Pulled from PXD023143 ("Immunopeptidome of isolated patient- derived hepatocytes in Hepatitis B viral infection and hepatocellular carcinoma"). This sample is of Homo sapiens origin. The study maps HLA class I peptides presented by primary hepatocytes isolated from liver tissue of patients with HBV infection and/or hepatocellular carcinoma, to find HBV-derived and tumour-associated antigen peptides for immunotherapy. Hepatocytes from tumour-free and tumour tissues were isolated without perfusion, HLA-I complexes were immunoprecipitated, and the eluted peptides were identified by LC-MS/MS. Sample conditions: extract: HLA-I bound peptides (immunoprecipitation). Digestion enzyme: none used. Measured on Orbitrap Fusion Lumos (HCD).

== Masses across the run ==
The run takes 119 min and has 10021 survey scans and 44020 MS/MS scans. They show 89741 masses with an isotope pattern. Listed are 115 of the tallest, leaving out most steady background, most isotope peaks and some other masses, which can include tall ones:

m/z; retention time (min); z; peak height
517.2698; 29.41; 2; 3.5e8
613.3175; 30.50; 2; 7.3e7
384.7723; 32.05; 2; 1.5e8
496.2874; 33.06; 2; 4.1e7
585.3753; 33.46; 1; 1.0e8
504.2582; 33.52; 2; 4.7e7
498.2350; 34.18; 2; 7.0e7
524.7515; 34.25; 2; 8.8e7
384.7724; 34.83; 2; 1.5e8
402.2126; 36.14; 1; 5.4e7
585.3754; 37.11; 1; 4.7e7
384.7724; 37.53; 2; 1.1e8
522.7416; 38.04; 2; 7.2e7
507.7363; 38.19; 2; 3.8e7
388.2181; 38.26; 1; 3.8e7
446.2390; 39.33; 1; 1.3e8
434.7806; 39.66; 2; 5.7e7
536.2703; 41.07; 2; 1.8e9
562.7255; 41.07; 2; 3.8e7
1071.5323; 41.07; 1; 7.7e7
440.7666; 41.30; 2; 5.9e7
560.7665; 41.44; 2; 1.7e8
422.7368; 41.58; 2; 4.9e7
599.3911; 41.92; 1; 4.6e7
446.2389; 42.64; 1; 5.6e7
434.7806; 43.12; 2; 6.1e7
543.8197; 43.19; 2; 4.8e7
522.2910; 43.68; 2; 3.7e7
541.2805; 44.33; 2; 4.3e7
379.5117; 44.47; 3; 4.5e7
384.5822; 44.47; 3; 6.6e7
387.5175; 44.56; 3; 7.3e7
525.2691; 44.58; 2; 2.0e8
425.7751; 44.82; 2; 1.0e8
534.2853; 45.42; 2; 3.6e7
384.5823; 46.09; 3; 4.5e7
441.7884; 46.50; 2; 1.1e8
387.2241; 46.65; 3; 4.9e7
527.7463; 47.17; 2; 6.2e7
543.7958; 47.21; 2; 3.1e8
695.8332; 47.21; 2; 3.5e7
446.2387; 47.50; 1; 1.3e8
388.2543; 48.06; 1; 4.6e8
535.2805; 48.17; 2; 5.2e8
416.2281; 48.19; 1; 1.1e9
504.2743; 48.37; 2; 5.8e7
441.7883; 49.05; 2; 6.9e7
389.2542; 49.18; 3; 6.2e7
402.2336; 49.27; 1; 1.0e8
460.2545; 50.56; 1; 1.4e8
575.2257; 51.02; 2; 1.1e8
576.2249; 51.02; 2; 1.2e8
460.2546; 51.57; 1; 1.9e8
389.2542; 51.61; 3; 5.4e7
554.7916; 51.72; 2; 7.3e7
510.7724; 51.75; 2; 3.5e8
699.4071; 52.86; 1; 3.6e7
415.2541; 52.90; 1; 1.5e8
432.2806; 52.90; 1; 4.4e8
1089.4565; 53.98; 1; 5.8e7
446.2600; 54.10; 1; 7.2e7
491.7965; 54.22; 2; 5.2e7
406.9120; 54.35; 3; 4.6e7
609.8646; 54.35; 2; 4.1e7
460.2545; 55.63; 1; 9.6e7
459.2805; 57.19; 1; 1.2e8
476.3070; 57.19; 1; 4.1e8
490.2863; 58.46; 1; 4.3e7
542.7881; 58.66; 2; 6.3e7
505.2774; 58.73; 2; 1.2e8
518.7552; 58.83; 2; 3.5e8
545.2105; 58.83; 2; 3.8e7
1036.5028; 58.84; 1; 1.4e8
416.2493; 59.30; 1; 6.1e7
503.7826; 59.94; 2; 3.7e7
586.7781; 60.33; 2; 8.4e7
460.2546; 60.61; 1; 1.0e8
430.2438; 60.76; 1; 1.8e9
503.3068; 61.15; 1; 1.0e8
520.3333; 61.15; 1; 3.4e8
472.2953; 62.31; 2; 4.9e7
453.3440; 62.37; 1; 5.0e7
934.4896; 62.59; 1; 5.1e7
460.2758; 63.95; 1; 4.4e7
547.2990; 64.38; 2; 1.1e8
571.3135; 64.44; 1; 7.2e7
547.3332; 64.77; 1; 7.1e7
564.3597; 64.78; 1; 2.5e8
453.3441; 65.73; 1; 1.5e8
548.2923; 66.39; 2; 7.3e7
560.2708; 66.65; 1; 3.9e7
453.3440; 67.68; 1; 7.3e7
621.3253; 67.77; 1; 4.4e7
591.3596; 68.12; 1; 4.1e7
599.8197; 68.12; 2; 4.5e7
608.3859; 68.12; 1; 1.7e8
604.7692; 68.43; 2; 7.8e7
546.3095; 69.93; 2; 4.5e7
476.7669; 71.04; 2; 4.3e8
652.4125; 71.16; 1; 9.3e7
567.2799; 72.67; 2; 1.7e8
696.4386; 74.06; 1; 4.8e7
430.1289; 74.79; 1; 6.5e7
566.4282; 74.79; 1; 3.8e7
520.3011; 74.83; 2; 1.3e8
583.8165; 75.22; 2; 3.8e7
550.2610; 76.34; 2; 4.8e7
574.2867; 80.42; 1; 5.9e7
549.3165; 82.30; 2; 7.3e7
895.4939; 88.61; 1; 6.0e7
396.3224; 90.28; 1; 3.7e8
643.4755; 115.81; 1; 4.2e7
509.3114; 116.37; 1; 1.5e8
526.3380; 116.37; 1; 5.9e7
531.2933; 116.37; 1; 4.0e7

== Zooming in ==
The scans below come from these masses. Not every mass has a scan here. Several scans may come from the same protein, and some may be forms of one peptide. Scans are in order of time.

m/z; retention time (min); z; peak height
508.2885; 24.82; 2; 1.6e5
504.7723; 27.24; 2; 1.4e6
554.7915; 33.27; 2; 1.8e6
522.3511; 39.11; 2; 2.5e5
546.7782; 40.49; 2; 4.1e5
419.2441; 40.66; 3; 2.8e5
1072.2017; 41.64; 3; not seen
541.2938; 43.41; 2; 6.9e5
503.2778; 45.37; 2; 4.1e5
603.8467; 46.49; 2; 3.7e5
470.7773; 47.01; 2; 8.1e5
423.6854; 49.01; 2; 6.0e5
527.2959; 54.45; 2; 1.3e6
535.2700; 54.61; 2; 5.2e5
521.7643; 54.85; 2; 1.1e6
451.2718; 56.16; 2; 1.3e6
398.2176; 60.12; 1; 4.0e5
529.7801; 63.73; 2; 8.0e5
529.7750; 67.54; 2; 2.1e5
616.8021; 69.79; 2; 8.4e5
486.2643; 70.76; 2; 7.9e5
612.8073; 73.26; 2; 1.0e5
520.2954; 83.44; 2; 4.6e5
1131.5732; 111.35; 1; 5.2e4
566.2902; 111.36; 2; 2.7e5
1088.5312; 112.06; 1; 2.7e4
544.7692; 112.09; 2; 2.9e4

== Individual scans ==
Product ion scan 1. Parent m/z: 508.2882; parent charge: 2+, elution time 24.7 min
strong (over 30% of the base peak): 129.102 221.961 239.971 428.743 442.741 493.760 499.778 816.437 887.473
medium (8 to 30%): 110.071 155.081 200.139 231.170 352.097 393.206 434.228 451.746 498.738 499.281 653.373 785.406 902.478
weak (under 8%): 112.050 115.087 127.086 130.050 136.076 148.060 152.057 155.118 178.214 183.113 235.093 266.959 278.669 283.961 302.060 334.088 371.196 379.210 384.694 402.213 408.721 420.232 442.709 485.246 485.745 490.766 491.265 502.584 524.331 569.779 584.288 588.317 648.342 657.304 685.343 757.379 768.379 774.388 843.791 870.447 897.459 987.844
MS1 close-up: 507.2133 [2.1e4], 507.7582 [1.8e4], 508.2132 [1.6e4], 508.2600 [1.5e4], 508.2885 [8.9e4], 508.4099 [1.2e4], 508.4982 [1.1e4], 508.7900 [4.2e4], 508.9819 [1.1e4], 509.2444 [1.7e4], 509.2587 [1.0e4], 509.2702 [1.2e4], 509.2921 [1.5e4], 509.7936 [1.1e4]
First choice: KAYERHVL
Chance of being right: 99%
Protein: Fatty acid hydroxylase domain-containing protein 2 (FAXDC2, Q96IV6)
Peak identities: 231.17 (y2); 524.33 (y4); 653.37 (y5); 816.44 (y6); 408.72 (y6(2+)); 887.47 (y7); 200.14 (b2); 648.34 (b5); 785.41 (b6); 393.21 (b6(2+)); 442.74 (b7(2+)); 870.45 (y7-NH3); 183.11 (b2-NH3); 768.38 (b6-NH3); 384.69 (b6-NH3(2+)); 434.23 (b7-NH3(2+)); 499.28 (prec-H2O(2+)); 499.78 (prec-NH3(2+)); 110.07 (imm(H)); 136.08 (imm(Y))

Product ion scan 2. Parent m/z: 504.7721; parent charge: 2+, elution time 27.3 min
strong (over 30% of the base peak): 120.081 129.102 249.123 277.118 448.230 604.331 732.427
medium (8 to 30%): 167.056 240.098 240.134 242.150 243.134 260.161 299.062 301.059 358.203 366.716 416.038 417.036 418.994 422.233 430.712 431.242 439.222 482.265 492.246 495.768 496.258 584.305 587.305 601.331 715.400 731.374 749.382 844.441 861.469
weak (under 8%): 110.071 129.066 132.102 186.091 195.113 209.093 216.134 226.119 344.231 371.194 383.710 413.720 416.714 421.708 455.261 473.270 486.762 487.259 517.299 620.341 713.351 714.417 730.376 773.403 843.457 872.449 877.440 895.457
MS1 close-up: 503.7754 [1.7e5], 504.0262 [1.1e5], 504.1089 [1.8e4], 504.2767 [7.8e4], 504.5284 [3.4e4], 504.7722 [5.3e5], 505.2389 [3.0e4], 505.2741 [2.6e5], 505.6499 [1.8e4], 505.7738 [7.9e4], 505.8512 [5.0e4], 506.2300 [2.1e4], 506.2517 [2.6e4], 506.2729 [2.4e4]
First choice: FEKSKEQL
Chance of being right: 99%
Protein: Apolipoprotein A-II (APOA2, P02652)
Peak identities: 132.10 (y1); 260.16 (y2); 517.30 (y4); 604.33 (y5); 732.43 (y6); 366.72 (y6(2+)); 861.47 (y7); 431.24 (y7(2+)); 277.12 (b2); 492.25 (b4); 620.34 (b5); 749.38 (b6); 877.44 (b7); 439.22 (b7(2+)); 242.15 (y2-H2O); 243.13 (y2-NH3); 371.19 (y3-H2O); 587.31 (y5-NH3); 714.42 (y6-H2O); 715.40 (y6-NH3); 358.20 (y6-NH3(2+)); 843.46 (y7-H2O); 844.44 (y7-NH3); 422.23 (y7-H2O(2+)); 731.37 (b6-H2O); 430.71 (b7-NH3(2+)); 249.12 (a2); 495.77 (prec-H2O(2+)); 496.26 (prec-NH3(2+)); 216.13 (internal KS); 344.23 (internal KSK); 473.27 (internal EKSK); 120.08 (imm(F))

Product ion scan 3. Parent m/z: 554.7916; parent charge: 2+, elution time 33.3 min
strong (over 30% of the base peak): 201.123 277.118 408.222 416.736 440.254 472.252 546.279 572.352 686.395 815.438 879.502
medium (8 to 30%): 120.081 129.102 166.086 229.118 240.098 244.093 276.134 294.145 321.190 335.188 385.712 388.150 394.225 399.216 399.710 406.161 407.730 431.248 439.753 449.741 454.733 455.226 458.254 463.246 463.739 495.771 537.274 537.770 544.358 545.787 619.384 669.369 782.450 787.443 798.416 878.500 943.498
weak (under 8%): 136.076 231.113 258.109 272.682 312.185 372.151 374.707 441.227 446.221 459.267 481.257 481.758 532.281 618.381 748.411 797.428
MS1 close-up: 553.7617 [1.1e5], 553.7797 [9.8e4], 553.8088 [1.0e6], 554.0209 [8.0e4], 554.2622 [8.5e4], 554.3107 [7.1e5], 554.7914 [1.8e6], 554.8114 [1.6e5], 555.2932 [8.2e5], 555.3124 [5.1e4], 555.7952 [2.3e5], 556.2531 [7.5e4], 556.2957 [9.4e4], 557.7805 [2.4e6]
First choice: RKSSINEQF
Chance of being right: 99%
Protein: FERM domain-containing protein 4B (FRMD4B, Q9Y2L6)
Peak identities: 166.09 (y1); 294.15 (y2); 459.27 (b4); 572.35 (b5); 686.40 (b6); 815.44 (b7); 408.22 (b7(2+)); 943.50 (b8); 472.25 (b8(2+)); 276.13 (y2-H2O); 277.12 (y2-NH3); 406.16 (y3-NH3); 669.37 (b6-NH3); 335.19 (b6-NH3(2+)); 797.43 (b7-H2O); 798.42 (b7-NH3); 399.22 (b7-H2O(2+)); 399.71 (b7-NH3(2+)); 463.25 (b8-H2O(2+)); 463.74 (b8-NH3(2+)); 544.36 (a5); 787.44 (a7); 545.79 (prec-H2O(2+)); 546.28 (prec-NH3(2+)); 201.12 (internal SI); 240.10 (internal EQ-H2O); 244.09 (internal NE); 258.11 (internal EQ); 372.15 (internal NEQ); 120.08 (imm(F))

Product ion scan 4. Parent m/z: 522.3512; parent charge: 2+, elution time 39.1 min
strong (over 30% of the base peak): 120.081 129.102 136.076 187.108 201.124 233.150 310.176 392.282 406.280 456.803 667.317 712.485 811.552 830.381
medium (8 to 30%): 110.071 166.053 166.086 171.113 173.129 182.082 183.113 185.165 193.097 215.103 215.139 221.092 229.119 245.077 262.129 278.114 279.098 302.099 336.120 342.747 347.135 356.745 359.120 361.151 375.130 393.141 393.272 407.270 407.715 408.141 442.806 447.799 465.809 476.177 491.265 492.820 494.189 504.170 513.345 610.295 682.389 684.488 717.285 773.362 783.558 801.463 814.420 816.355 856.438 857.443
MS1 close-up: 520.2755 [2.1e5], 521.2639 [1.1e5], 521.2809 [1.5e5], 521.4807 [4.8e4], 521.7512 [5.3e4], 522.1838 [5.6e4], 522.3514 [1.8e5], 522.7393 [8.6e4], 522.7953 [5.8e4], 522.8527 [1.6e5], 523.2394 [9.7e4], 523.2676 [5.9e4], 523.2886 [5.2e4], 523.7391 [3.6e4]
First choice: RKVKSIVTL
Chance of being right: 90%
Protein: Fatty acid-binding protein, heart (FABP3, P05413)
Peak identities: 233.15 (y2); 712.49 (b6); 356.75 (b6(2+)); 811.55 (b7); 406.28 (b7(2+)); 456.80 (b8(2+)); 215.14 (y2-H2O); 447.80 (b8-H2O(2+)); 684.49 (a6); 783.56 (a7); 513.35 (prec-H2O(2+))

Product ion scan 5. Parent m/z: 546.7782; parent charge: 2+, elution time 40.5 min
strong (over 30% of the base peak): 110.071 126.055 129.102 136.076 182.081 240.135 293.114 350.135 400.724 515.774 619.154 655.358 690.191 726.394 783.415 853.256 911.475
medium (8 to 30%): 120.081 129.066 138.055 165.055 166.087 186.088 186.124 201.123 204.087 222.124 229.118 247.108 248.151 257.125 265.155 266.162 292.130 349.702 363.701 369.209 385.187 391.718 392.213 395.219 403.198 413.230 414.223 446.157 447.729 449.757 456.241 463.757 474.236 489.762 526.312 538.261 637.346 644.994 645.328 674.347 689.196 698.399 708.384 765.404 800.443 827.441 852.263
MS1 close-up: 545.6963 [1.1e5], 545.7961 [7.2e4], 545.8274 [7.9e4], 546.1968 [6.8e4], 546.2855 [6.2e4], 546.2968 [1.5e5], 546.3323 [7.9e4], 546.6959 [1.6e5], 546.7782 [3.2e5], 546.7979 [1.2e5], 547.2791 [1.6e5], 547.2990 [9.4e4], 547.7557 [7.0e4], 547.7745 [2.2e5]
First choice: HKFIEAGQY
Chance of being right: 99%
Protein: Disks large homolog 1 (DLG1, Q12959) (or a close relative)
Peak identities: 182.08 (y1); 266.16 (b2); 413.23 (b3); 526.31 (b4); 655.36 (b5); 726.39 (b6); 363.70 (b6(2+)); 783.42 (b7); 392.21 (b7(2+)); 911.48 (b8); 456.24 (b8(2+)); 292.13 (y2-H2O); 293.11 (y2-NH3); 350.14 (y3-NH3); 248.15 (b2-H2O); 395.22 (b3-H2O); 637.35 (b5-H2O); 708.38 (b6-H2O); 765.40 (b7-H2O); 447.73 (b8-NH3(2+)); 698.40 (a6); 538.26 (prec-NH3(2+)); 257.13 (internal AGQ); 110.07 (imm(H)); 120.08 (imm(F)); 136.08 (imm(Y))

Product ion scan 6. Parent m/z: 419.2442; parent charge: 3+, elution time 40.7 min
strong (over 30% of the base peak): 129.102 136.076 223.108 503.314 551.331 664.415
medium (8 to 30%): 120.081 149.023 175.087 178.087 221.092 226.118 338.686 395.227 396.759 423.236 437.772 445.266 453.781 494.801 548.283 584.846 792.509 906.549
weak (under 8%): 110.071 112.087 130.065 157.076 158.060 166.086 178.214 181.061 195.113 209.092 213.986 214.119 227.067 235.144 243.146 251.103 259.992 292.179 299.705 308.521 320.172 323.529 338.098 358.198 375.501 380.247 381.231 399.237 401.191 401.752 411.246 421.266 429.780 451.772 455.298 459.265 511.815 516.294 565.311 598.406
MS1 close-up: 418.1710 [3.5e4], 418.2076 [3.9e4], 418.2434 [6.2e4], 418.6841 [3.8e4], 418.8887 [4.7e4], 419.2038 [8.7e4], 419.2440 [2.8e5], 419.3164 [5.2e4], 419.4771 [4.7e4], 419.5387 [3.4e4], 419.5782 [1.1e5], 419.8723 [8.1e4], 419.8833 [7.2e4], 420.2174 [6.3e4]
First choice: SYVNKIKTRF
Chance of being right: 99%
Protein: Paired amphipathic helix protein Sin3b (SIN3B, O75182)
Peak identities: 166.09 (y1); 423.24 (y3); 551.33 (y4); 664.42 (y5); 792.51 (y6); 396.76 (y6(2+)); 906.55 (y7); 453.78 (y7(2+)); 503.31 (y8(2+)); 584.85 (y9(2+)); 251.10 (b2); 445.27 (y7-NH3(2+)); 494.80 (y8-NH3(2+)); 223.11 (a2); 214.12 (internal VN); 243.15 (internal NK); 455.30 (internal VNKI); 112.09 (imm(R-NH3)); 120.08 (imm(F)); 136.08 (imm(Y))

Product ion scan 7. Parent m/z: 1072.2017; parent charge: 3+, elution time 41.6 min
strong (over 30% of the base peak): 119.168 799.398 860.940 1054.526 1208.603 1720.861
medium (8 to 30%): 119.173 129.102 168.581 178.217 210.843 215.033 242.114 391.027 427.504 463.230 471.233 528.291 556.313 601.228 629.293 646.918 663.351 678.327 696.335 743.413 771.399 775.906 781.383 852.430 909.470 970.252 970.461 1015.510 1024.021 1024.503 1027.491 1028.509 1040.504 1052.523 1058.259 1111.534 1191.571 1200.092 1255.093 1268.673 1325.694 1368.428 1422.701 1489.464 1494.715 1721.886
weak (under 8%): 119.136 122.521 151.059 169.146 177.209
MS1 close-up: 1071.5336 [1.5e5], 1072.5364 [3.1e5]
First choice: none found

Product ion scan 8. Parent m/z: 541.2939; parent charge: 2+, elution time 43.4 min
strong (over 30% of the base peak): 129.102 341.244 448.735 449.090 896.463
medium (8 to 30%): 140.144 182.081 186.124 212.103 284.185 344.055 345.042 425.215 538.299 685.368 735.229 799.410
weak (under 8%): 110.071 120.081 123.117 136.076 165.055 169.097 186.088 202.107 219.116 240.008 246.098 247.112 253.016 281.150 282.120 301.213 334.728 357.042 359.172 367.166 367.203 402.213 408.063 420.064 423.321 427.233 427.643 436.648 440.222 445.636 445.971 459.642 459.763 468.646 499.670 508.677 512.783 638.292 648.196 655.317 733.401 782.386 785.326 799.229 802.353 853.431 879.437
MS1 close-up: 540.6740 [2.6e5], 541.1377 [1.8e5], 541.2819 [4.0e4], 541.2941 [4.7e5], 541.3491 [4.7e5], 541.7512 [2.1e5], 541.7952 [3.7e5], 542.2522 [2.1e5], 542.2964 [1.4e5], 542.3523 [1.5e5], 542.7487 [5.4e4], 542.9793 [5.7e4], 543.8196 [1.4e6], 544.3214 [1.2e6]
First choice: GKPNFISRY
Chance of being right: 99%
Protein: Fatty acid hydroxylase domain-containing protein 2 (FAXDC2, Q96IV6)
Peak identities: 182.08 (y1); 425.22 (y3); 538.30 (y4); 685.37 (y5); 799.41 (y6); 896.46 (y7); 448.74 (y7(2+)); 512.78 (y8(2+)); 186.12 (b2); 782.39 (y6-NH3); 879.44 (y7-NH3); 440.22 (y7-NH3(2+)); 169.10 (b2-NH3); 212.10 (internal PN); 359.17 (internal PNF); 120.08 (imm(F)); 136.08 (imm(Y))

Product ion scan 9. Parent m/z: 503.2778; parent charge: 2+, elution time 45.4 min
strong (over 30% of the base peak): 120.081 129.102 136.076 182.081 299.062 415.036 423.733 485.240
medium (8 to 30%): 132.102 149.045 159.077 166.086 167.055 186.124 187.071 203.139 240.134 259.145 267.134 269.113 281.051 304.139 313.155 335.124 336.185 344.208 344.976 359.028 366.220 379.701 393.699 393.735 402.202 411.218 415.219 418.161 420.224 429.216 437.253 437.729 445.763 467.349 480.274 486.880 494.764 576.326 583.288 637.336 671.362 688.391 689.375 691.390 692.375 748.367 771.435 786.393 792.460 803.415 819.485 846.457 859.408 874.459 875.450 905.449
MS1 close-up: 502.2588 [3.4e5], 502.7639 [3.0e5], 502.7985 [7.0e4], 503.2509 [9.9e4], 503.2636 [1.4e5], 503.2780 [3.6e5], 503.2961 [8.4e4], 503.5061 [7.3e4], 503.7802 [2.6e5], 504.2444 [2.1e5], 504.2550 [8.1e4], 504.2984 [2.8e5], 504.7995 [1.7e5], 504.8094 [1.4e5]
First choice: DAKRAFNAL
Chance of being right: 99%
Protein: Probable RNA-binding protein 19 (RBM19, Q9Y4C8)
Peak identities: 132.10 (y1); 203.14 (y2); 691.39 (y6); 819.49 (y7); 445.76 (y8(2+)); 187.07 (b2); 689.38 (b6); 803.42 (b7); 874.46 (b8); 437.73 (b8(2+)); 437.25 (y8-NH3(2+)); 671.36 (b6-H2O); 336.19 (b6-H2O(2+)); 786.39 (b7-NH3); 393.70 (b7-NH3(2+)); 429.22 (b8-NH3(2+)); 159.08 (a2); 846.46 (a8); 494.76 (prec-NH3(2+)); 120.08 (imm(F))

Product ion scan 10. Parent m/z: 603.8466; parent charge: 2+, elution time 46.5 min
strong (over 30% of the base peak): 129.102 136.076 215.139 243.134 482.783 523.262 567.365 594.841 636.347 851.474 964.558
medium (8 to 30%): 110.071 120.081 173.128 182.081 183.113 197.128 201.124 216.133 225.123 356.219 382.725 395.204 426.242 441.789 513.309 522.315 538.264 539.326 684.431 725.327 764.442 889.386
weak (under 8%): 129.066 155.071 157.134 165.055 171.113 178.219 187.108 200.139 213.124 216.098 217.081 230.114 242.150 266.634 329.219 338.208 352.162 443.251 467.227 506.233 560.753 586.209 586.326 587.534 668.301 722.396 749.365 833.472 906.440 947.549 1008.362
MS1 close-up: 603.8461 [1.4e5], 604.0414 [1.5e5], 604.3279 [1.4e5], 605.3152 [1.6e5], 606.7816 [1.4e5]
First choice: EIISKLQGRY
Chance of being right: 99%
Protein: Phosphorylase b kinase regulatory subunit alpha, liver isoform (PHKA2, P46019)
Peak identities: 182.08 (y1); 395.20 (y3); 523.26 (y4); 636.35 (y5); 764.44 (y6); 382.73 (y6(2+)); 851.47 (y7); 426.24 (y7(2+)); 964.56 (y8); 482.78 (y8(2+)); 539.33 (y9(2+)); 243.13 (b2); 356.22 (b3); 443.25 (b4); 684.43 (b6); 513.31 (b9(2+)); 506.23 (y4-NH3); 225.12 (b2-H2O); 338.21 (b3-H2O); 215.14 (a2); 594.84 (prec-H2O(2+)); 173.13 (internal IS-CO); 183.11 (internal IS-H2O); 201.12 (internal IS); 216.13 (internal SK); 242.15 (internal LQ); 329.22 (internal ISK); 136.08 (imm(Y))

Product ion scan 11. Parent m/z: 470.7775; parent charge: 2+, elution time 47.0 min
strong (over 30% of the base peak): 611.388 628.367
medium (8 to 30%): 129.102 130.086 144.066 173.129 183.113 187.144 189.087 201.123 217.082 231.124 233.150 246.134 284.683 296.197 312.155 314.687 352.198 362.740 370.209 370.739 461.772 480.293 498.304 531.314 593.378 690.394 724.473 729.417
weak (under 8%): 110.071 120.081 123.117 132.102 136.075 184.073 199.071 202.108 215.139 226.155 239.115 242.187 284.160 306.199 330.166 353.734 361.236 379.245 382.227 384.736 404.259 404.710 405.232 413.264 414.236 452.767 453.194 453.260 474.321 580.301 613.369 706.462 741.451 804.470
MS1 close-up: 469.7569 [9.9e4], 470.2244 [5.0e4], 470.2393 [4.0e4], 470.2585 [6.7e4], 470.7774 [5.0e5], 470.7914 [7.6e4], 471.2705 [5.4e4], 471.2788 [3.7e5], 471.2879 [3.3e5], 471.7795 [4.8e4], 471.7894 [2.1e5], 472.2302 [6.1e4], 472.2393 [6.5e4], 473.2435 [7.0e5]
First choice: DTILKHTL
Chance of being right: 99%
Protein: Zinc finger protein 41 (ZNF41, P51814)
Peak identities: 132.10 (y1); 233.15 (y2); 370.21 (y3); 498.30 (y4); 611.39 (y5); 306.20 (y5(2+)); 724.47 (y6); 362.74 (y6(2+)); 413.26 (y7(2+)); 217.08 (b2); 330.17 (b3); 405.23 (b7(2+)); 215.14 (y2-H2O); 352.20 (y3-H2O); 480.29 (y4-H2O); 593.38 (y5-H2O); 706.46 (y6-H2O); 353.73 (y6-H2O(2+)); 404.26 (y7-H2O(2+)); 199.07 (b2-H2O); 312.16 (b3-H2O); 690.39 (b6-H2O); 189.09 (a2); 461.77 (prec-H2O(2+)); 239.12 (internal HT); 242.19 (internal LK); 379.25 (internal LKH); 110.07 (imm(H))

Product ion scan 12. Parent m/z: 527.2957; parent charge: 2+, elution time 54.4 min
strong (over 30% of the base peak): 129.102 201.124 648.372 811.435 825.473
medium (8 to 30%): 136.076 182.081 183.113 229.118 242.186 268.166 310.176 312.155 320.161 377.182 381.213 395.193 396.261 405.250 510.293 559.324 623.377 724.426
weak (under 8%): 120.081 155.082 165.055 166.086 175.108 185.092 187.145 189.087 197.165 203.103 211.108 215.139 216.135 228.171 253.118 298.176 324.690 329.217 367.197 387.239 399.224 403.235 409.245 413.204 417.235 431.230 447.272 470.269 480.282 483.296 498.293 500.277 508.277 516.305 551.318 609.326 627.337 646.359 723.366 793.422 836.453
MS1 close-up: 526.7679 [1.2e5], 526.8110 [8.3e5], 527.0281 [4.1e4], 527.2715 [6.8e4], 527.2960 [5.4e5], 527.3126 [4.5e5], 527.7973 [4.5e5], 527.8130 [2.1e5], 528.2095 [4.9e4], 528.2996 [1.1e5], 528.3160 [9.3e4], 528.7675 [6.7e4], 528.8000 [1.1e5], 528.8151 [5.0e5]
First choice: EVTTLTVKY
Chance of being right: 99%
Protein: Protocadherin-12 (PCDH12, Q9NPG4)
Peak identities: 182.08 (y1); 310.18 (y2); 409.25 (y3); 510.29 (y4); 623.38 (y5); 724.43 (y6); 825.47 (y7); 229.12 (b2); 211.11 (b2-H2O); 312.16 (b3-H2O); 413.20 (b4-H2O); 627.34 (b6-H2O); 201.12 (a2); 329.22 (internal TVK); 417.24 (internal TTLT); 136.08 (imm(Y))
Probable co-eluting peptide: LKYPGIKSF/2 at m/z 526.81, with 166.09 (y1); 242.19 (b2); 253.12 (y2); 381.21 (y3); 405.25 (b3); 551.32 (y5); 559.32 (b5); 648.37 (y6); 811.44 (y7)

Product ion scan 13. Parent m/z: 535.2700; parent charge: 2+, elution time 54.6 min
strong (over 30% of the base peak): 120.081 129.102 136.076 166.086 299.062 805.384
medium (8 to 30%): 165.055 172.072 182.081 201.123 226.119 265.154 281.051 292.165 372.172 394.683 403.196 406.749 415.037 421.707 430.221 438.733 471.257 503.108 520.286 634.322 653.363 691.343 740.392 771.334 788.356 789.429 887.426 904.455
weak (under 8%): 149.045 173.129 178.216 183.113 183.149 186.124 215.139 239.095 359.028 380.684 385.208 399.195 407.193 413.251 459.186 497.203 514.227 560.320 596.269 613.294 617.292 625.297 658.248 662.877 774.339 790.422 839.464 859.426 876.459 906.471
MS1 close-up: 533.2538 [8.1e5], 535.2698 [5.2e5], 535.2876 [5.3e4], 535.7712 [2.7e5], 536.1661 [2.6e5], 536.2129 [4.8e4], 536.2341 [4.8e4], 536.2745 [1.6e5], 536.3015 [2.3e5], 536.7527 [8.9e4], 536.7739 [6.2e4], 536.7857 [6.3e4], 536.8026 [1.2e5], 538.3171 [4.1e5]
First choice: YKDLNGNVF
Chance of being right: 99%
Protein: Translocon-associated protein subunit alpha (SSR1, P43307)
Peak identities: 166.09 (y1); 265.15 (y2); 906.47 (y8); 292.17 (b2); 407.19 (b3); 634.32 (b5); 691.34 (b6); 805.38 (b7); 403.20 (b7(2+)); 904.46 (b8); 617.29 (b5-NH3); 788.36 (b7-NH3); 394.68 (b7-NH3(2+)); 887.43 (b8-NH3); 876.46 (a8); 172.07 (internal NG); 471.26 (internal KDLN); 120.08 (imm(F)); 136.08 (imm(Y))

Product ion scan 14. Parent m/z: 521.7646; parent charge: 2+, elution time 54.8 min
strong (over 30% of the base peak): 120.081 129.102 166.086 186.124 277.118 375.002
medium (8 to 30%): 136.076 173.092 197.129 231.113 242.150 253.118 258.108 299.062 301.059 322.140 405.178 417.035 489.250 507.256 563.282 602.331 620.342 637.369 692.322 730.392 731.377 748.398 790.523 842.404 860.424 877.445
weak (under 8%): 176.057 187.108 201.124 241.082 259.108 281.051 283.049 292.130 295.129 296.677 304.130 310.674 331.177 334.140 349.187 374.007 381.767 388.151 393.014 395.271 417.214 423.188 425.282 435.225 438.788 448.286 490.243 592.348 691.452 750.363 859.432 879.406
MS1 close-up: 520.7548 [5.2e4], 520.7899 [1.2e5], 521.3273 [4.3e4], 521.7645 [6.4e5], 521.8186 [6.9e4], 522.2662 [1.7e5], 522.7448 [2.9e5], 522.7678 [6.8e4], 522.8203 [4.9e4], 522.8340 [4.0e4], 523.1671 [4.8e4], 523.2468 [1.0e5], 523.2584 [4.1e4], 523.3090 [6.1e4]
First choice: GKYGTLQEF
Chance of being right: 99%
Protein: Paired amphipathic helix protein Sin3b (SIN3B, O75182)
Peak identities: 166.09 (y1); 295.13 (y2); 423.19 (y3); 186.12 (b2); 349.19 (b3); 507.26 (b5); 620.34 (b6); 310.67 (b6(2+)); 748.40 (b7); 877.45 (b8); 277.12 (y2-H2O); 405.18 (y3-H2O); 331.18 (b3-H2O); 489.25 (b5-H2O); 602.33 (b6-H2O); 730.39 (b7-H2O); 731.38 (b7-NH3); 859.43 (b8-H2O); 592.35 (a6); 242.15 (internal LQ); 258.11 (internal QE); 304.13 (internal YGT-H2O); 322.14 (internal YGT); 435.23 (internal YGTL); 120.08 (imm(F)); 136.08 (imm(Y))

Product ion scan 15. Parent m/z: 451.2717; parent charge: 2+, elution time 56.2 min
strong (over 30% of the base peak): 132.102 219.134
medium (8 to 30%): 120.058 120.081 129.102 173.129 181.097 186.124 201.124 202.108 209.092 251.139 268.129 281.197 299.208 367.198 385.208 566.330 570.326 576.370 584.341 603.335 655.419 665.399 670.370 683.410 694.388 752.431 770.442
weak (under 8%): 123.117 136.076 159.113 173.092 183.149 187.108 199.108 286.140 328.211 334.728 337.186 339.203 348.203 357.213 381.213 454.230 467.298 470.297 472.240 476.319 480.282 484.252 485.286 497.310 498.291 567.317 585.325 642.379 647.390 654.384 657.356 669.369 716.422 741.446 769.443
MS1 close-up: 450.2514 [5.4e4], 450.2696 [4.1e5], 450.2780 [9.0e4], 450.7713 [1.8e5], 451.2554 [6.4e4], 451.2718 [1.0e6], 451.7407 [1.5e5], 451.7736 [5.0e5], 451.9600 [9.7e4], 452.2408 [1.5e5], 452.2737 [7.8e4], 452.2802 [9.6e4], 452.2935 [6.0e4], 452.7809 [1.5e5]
First choice: GKLPTSVSL
Chance of being right: 99%
Protein: WASH complex subunit 2C (WASHC2C, Q9Y4E1)
Peak identities: 132.10 (y1); 219.13 (y2); 603.34 (y6); 716.42 (y7); 186.12 (b2); 299.21 (b3); 497.31 (b5); 584.34 (b6); 683.41 (b7); 770.44 (b8); 201.12 (y2-H2O); 585.33 (y6-H2O); 281.20 (b3-H2O); 480.28 (b5-NH3); 566.33 (b6-H2O); 567.32 (b6-NH3); 665.40 (b7-H2O); 752.43 (b8-H2O); 655.42 (a7); 159.11 (internal SV-CO); 181.10 (internal PT-H2O); 187.11 (internal SV); 199.11 (internal PT); 268.13 (internal PTS-H2O); 286.14 (internal PTS); 385.21 (internal PTSV); 472.24 (internal PTSVS)

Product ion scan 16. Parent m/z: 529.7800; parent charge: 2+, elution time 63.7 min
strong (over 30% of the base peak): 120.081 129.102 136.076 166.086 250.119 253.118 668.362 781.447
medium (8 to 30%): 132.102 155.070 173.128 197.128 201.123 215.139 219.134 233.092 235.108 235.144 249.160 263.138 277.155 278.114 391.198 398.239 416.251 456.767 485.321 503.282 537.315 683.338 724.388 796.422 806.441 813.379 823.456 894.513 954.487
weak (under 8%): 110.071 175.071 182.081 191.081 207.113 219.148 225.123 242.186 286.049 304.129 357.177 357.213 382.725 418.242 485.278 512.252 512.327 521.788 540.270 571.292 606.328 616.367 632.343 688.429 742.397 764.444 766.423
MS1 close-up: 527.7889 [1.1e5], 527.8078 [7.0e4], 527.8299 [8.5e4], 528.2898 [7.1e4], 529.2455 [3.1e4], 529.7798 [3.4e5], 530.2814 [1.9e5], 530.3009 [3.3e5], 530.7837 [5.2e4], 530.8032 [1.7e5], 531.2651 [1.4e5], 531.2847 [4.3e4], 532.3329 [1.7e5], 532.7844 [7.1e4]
First choice: NYIKSLSSF
Chance of being right: 99%
Protein: Serine/threonine-protein kinase SMG1 (SMG1, Q96Q15)
Peak identities: 166.09 (y1); 253.12 (y2); 540.27 (y5); 668.36 (y6); 781.45 (y7); 278.11 (b2); 391.20 (b3); 606.33 (b5); 806.44 (b7); 235.11 (y2-H2O); 250.12 (a2); 173.13 (internal SL-CO); 175.07 (internal SS); 201.12 (internal SL); 242.19 (internal IK); 249.16 (internal YI-CO); 277.16 (internal YI); 416.25 (internal KSLS); 120.08 (imm(F)); 136.08 (imm(Y))

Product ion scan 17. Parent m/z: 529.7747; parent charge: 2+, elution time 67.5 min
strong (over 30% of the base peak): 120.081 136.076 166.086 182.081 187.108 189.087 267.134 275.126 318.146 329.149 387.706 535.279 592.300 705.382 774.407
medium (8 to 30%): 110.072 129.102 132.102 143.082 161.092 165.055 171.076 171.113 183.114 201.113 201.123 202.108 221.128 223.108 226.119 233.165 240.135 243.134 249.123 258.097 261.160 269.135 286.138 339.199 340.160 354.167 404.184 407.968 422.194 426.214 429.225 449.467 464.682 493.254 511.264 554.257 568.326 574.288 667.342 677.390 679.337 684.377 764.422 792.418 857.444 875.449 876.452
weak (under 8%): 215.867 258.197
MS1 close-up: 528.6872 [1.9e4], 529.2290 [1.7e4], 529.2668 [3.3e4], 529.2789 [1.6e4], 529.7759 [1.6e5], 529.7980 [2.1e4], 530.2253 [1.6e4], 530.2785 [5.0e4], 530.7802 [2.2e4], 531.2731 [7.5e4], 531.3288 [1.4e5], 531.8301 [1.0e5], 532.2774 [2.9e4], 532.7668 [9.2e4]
First choice: HHFLGISTF
Chance of being right: 99%
Protein: Alcohol dehydrogenase 1A (ADH1A, P07327)
Peak identities: 166.09 (y1); 267.13 (y2); 354.17 (y3); 275.13 (b2); 422.19 (b3); 535.28 (b4); 592.30 (b5); 705.38 (b6); 792.42 (b7); 249.12 (y2-H2O); 404.18 (b3-H2O); 574.29 (b5-H2O); 774.41 (b7-H2O); 387.71 (b7-H2O(2+)); 875.45 (b8-H2O); 677.39 (a6); 764.42 (a7); 161.09 (internal ST-CO); 171.08 (internal ST-H2O); 171.11 (internal LG); 183.11 (internal IS-H2O); 189.09 (internal ST); 201.12 (internal IS); 233.17 (internal FL-CO); 261.16 (internal FL); 110.07 (imm(H)); 120.08 (imm(F)); 876.45 (b8-H2O+i)

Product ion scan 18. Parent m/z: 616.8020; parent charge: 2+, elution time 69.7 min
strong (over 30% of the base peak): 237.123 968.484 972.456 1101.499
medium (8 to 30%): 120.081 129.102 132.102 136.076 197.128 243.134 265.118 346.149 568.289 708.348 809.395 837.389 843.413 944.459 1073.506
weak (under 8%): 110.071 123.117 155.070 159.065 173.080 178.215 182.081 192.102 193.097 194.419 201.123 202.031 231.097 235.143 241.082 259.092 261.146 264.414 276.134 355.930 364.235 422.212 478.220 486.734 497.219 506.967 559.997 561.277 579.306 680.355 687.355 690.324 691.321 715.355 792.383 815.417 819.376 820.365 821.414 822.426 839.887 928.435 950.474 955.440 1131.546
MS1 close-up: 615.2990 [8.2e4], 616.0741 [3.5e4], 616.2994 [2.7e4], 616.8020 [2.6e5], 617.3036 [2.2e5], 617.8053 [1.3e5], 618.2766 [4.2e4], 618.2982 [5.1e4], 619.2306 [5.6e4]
First choice: TYFRFQEEI
Chance of being right: 99%
Protein: Tumor necrosis factor ligand superfamily member 10 (TNFSF10, P50591)
Peak identities: 132.10 (y1); 261.15 (y2); 821.41 (y6); 968.48 (y7); 1131.55 (y8); 265.12 (b2); 568.29 (b4); 715.36 (b5); 843.41 (b6); 422.21 (b6(2+)); 972.46 (b7); 486.73 (b7(2+)); 1101.50 (b8); 243.13 (y2-H2O); 950.47 (y7-H2O); 276.13 (b4-NH3(2+)); 478.22 (b7-NH3(2+)); 237.12 (a2); 815.42 (a6); 944.46 (a7); 1073.51 (a8); 231.10 (internal EE-CO); 241.08 (internal EE-H2O); 259.09 (internal EE); 561.28 (internal RFQE); 579.31 (internal FRFQ); 120.08 (imm(F)); 136.08 (imm(Y))

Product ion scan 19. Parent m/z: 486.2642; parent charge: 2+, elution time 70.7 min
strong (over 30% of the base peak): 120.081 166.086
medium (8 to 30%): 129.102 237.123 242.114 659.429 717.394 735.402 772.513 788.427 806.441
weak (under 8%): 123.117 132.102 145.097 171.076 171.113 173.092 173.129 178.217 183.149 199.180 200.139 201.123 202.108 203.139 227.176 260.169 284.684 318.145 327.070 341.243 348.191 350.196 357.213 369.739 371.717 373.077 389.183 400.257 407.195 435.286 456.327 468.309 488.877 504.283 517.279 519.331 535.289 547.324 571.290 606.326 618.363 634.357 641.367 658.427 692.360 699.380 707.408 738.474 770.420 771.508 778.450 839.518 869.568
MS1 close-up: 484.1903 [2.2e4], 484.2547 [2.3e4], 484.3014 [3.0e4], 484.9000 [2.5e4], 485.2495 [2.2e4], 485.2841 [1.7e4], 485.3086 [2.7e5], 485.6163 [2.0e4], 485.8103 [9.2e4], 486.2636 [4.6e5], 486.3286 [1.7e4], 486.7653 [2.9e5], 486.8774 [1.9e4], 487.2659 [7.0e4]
First choice: AKSLFSTAF
Chance of being right: 99%
Protein: Rab11 family-interacting protein 3 (RAB11FIP3, O75154)
Peak identities: 166.09 (y1); 237.12 (y2); 200.14 (b2); 400.26 (b4); 547.32 (b5); 634.36 (b6); 735.40 (b7); 806.44 (b8); 407.20 (y4-H2O); 717.39 (b7-H2O); 788.43 (b8-H2O); 519.33 (a5); 707.41 (a7); 778.45 (a8); 145.10 (internal TA-CO); 173.09 (internal TA); 173.13 (internal SL-CO); 201.12 (internal SL); 348.19 (internal SLF); 120.08 (imm(F))

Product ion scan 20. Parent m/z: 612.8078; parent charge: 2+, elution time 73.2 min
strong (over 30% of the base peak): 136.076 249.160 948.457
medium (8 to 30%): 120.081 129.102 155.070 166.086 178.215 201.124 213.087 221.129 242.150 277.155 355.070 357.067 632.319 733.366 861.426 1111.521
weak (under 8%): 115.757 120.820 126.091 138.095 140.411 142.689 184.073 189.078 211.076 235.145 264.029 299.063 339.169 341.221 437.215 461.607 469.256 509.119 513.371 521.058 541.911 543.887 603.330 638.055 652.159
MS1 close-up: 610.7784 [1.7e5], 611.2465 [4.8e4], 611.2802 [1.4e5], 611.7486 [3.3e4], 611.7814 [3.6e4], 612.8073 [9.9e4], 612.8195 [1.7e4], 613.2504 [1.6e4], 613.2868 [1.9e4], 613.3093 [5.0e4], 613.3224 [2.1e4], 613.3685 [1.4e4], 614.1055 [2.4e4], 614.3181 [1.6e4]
First choice: IYSQTYFRF
Chance of being right: 99%
Protein: Tumor necrosis factor ligand superfamily member 10 (TNFSF10, P50591)
Peak identities: 166.09 (y1); 469.26 (y3); 632.32 (y4); 733.37 (y5); 861.43 (y6); 948.46 (y7); 1111.52 (y8); 277.16 (b2); 249.16 (a2); 120.08 (imm(F)); 136.08 (imm(Y))

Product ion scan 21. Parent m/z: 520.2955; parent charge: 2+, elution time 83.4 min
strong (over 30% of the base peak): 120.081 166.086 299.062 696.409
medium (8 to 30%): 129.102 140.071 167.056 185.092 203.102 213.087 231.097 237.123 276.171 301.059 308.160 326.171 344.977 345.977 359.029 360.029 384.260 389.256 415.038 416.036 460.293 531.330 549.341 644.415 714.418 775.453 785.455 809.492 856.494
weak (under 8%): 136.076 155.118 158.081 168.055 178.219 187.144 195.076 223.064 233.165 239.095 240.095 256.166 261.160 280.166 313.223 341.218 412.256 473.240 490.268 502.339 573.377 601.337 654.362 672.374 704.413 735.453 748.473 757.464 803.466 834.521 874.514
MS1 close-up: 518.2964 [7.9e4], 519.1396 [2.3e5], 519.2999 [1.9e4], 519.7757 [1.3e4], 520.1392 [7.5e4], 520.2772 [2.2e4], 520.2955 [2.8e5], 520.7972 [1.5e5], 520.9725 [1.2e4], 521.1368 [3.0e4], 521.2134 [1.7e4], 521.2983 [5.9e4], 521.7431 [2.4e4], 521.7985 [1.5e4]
First choice: ETIFKLAAF
Chance of being right: 99%
Protein: FERM domain-containing protein 4B (FRMD4B, Q9Y2L6)
Peak identities: 166.09 (y1); 237.12 (y2); 308.16 (y3); 549.34 (y5); 696.41 (y6); 809.49 (y7); 231.10 (b2); 803.47 (b7); 213.09 (b2-H2O); 326.17 (b3-H2O); 473.24 (b4-H2O); 601.34 (b5-H2O); 714.42 (b6-H2O); 785.46 (b7-H2O); 856.49 (b8-H2O); 203.10 (a2); 233.17 (internal IF-CO); 256.17 (internal LAA); 261.16 (internal IF); 276.17 (internal FK); 313.22 (internal KLA); 384.26 (internal KLAA); 389.26 (internal IFK); 460.29 (internal FKLA); 502.34 (internal IFKL); 120.08 (imm(F))

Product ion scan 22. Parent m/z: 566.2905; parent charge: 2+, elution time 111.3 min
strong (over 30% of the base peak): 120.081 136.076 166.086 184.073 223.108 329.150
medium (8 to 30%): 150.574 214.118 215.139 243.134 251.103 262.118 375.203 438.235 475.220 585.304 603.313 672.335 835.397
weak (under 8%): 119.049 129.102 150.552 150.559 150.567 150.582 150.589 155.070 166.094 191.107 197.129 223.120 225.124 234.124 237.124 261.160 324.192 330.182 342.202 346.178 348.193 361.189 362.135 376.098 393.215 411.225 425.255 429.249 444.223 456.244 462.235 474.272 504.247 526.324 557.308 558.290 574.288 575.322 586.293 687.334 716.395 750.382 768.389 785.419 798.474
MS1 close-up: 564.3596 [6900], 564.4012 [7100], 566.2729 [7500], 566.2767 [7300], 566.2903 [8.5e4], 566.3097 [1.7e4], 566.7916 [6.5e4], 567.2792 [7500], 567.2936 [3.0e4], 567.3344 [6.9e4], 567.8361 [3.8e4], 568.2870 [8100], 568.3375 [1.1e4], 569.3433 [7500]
First choice: ELVNFLSYF
Chance of being right: 99%
Protein: Apolipoprotein A-II (APOA2, P02652)
Peak identities: 166.09 (y1); 329.15 (y2); 243.13 (b2); 342.20 (b3); 456.24 (b4); 603.31 (b5); 716.40 (b6); 225.12 (b2-H2O); 324.19 (b3-H2O); 438.24 (b4-H2O); 585.30 (b5-H2O); 785.42 (b7-H2O); 215.14 (a2); 575.32 (a5); 214.12 (internal VN); 223.11 (internal SY-CO); 234.12 (internal NF-CO); 251.10 (internal SY); 261.16 (internal FL); 262.12 (internal NF); 330.18 (internal FLS-H2O); 348.19 (internal FLS); 361.19 (internal VNF); 375.20 (internal NFL); 462.24 (internal NFLS); 474.27 (internal LVNF); 120.08 (imm(F)); 136.08 (imm(Y))

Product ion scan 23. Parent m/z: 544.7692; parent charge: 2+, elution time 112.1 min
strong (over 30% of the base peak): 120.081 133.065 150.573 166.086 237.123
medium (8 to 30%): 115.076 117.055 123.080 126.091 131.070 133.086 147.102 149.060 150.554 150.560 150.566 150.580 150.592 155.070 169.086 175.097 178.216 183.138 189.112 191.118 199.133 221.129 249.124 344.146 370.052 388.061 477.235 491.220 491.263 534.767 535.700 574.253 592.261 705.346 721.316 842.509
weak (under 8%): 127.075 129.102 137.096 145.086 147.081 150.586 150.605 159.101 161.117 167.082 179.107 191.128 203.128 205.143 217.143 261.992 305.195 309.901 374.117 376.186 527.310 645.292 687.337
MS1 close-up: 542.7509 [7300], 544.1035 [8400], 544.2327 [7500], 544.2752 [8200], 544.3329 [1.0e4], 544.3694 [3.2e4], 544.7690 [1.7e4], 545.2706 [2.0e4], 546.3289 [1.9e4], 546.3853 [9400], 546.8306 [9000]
First choice: TFIDDLFAF
Chance of being right: 99%
Protein: Putative lipid scramblase CLPTM1 (CLPTM1, O96005)
Peak identities: 166.09 (y1); 237.12 (y2); 249.12 (b2); 477.24 (b4); 592.26 (b5); 705.35 (b6); 574.25 (b5-H2O); 687.34 (b6-H2O); 221.13 (a2); 344.15 (internal IDD); 376.19 (internal FID); 120.08 (imm(F))

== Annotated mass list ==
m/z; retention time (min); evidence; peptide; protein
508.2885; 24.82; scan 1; KAYERHVL; FAXDC2
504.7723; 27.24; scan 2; FEKSKEQL; APOA2
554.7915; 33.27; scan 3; RKSSINEQF; FRMD4B
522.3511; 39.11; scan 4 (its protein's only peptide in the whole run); RKVKSIVTL; FABP3 (rests on one peptide)
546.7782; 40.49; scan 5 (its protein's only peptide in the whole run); HKFIEAGQY; DLG1 (or a close relative) (rests on one peptide)
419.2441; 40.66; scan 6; SYVNKIKTRF; SIN3B
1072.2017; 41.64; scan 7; unknown; -
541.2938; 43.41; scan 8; GKPNFISRY; FAXDC2
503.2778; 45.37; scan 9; DAKRAFNAL; RBM19
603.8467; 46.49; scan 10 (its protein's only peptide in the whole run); EIISKLQGRY; PHKA2 (rests on one peptide)
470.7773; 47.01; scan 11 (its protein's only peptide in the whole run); DTILKHTL; ZNF41 (rests on one peptide)
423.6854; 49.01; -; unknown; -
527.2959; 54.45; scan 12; EVTTLTVKY; PCDH12
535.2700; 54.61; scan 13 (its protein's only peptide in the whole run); YKDLNGNVF; SSR1 (rests on one peptide)
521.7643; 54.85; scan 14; GKYGTLQEF; SIN3B
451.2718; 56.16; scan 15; GKLPTSVSL; WASHC2C
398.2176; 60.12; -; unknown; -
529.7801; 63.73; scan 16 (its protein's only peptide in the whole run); NYIKSLSSF; SMG1 (rests on one peptide)
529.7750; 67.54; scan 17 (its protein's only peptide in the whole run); HHFLGISTF; ADH1A (rests on one peptide)
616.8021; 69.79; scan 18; TYFRFQEEI; TNFSF10
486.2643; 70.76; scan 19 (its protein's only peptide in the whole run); AKSLFSTAF; RAB11FIP3 (rests on one peptide)
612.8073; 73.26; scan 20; IYSQTYFRF; TNFSF10
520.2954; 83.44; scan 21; ETIFKLAAF; FRMD4B
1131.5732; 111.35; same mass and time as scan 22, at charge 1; ELVNFLSYF; APOA2
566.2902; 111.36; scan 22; ELVNFLSYF; APOA2
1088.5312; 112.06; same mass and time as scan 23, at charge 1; TFIDDLFAF; CLPTM1
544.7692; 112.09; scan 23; TFIDDLFAF; CLPTM1

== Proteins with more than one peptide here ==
- Scans 1 and 8: 2 peptides of Fatty acid hydroxylase domain-containing protein 2 (FAXDC2, Q96IV6). These scans cover residues 105-113 and 307-314 of its 333 residues.
- Scans 2 and 22: 2 peptides of Apolipoprotein A-II (APOA2, P02652). These scans cover residues 65-72 and 82-90 of its 100 residues.
- Scans 3 and 21: 2 peptides of FERM domain-containing protein 4B (FRMD4B, Q9Y2L6). These scans cover residues 175-183 and 625-633 of its 1034 residues.
- Scans 6 and 14: 2 peptides of Paired amphipathic helix protein Sin3b (SIN3B, O75182). These scans cover residues 167-176 and 300-308 of its 1162 residues.
- Scans 18 and 20: 2 peptides of Tumor necrosis factor ligand superfamily member 10 (TNFSF10, P50591). These scans cover residues 184-196 of its 281 residues.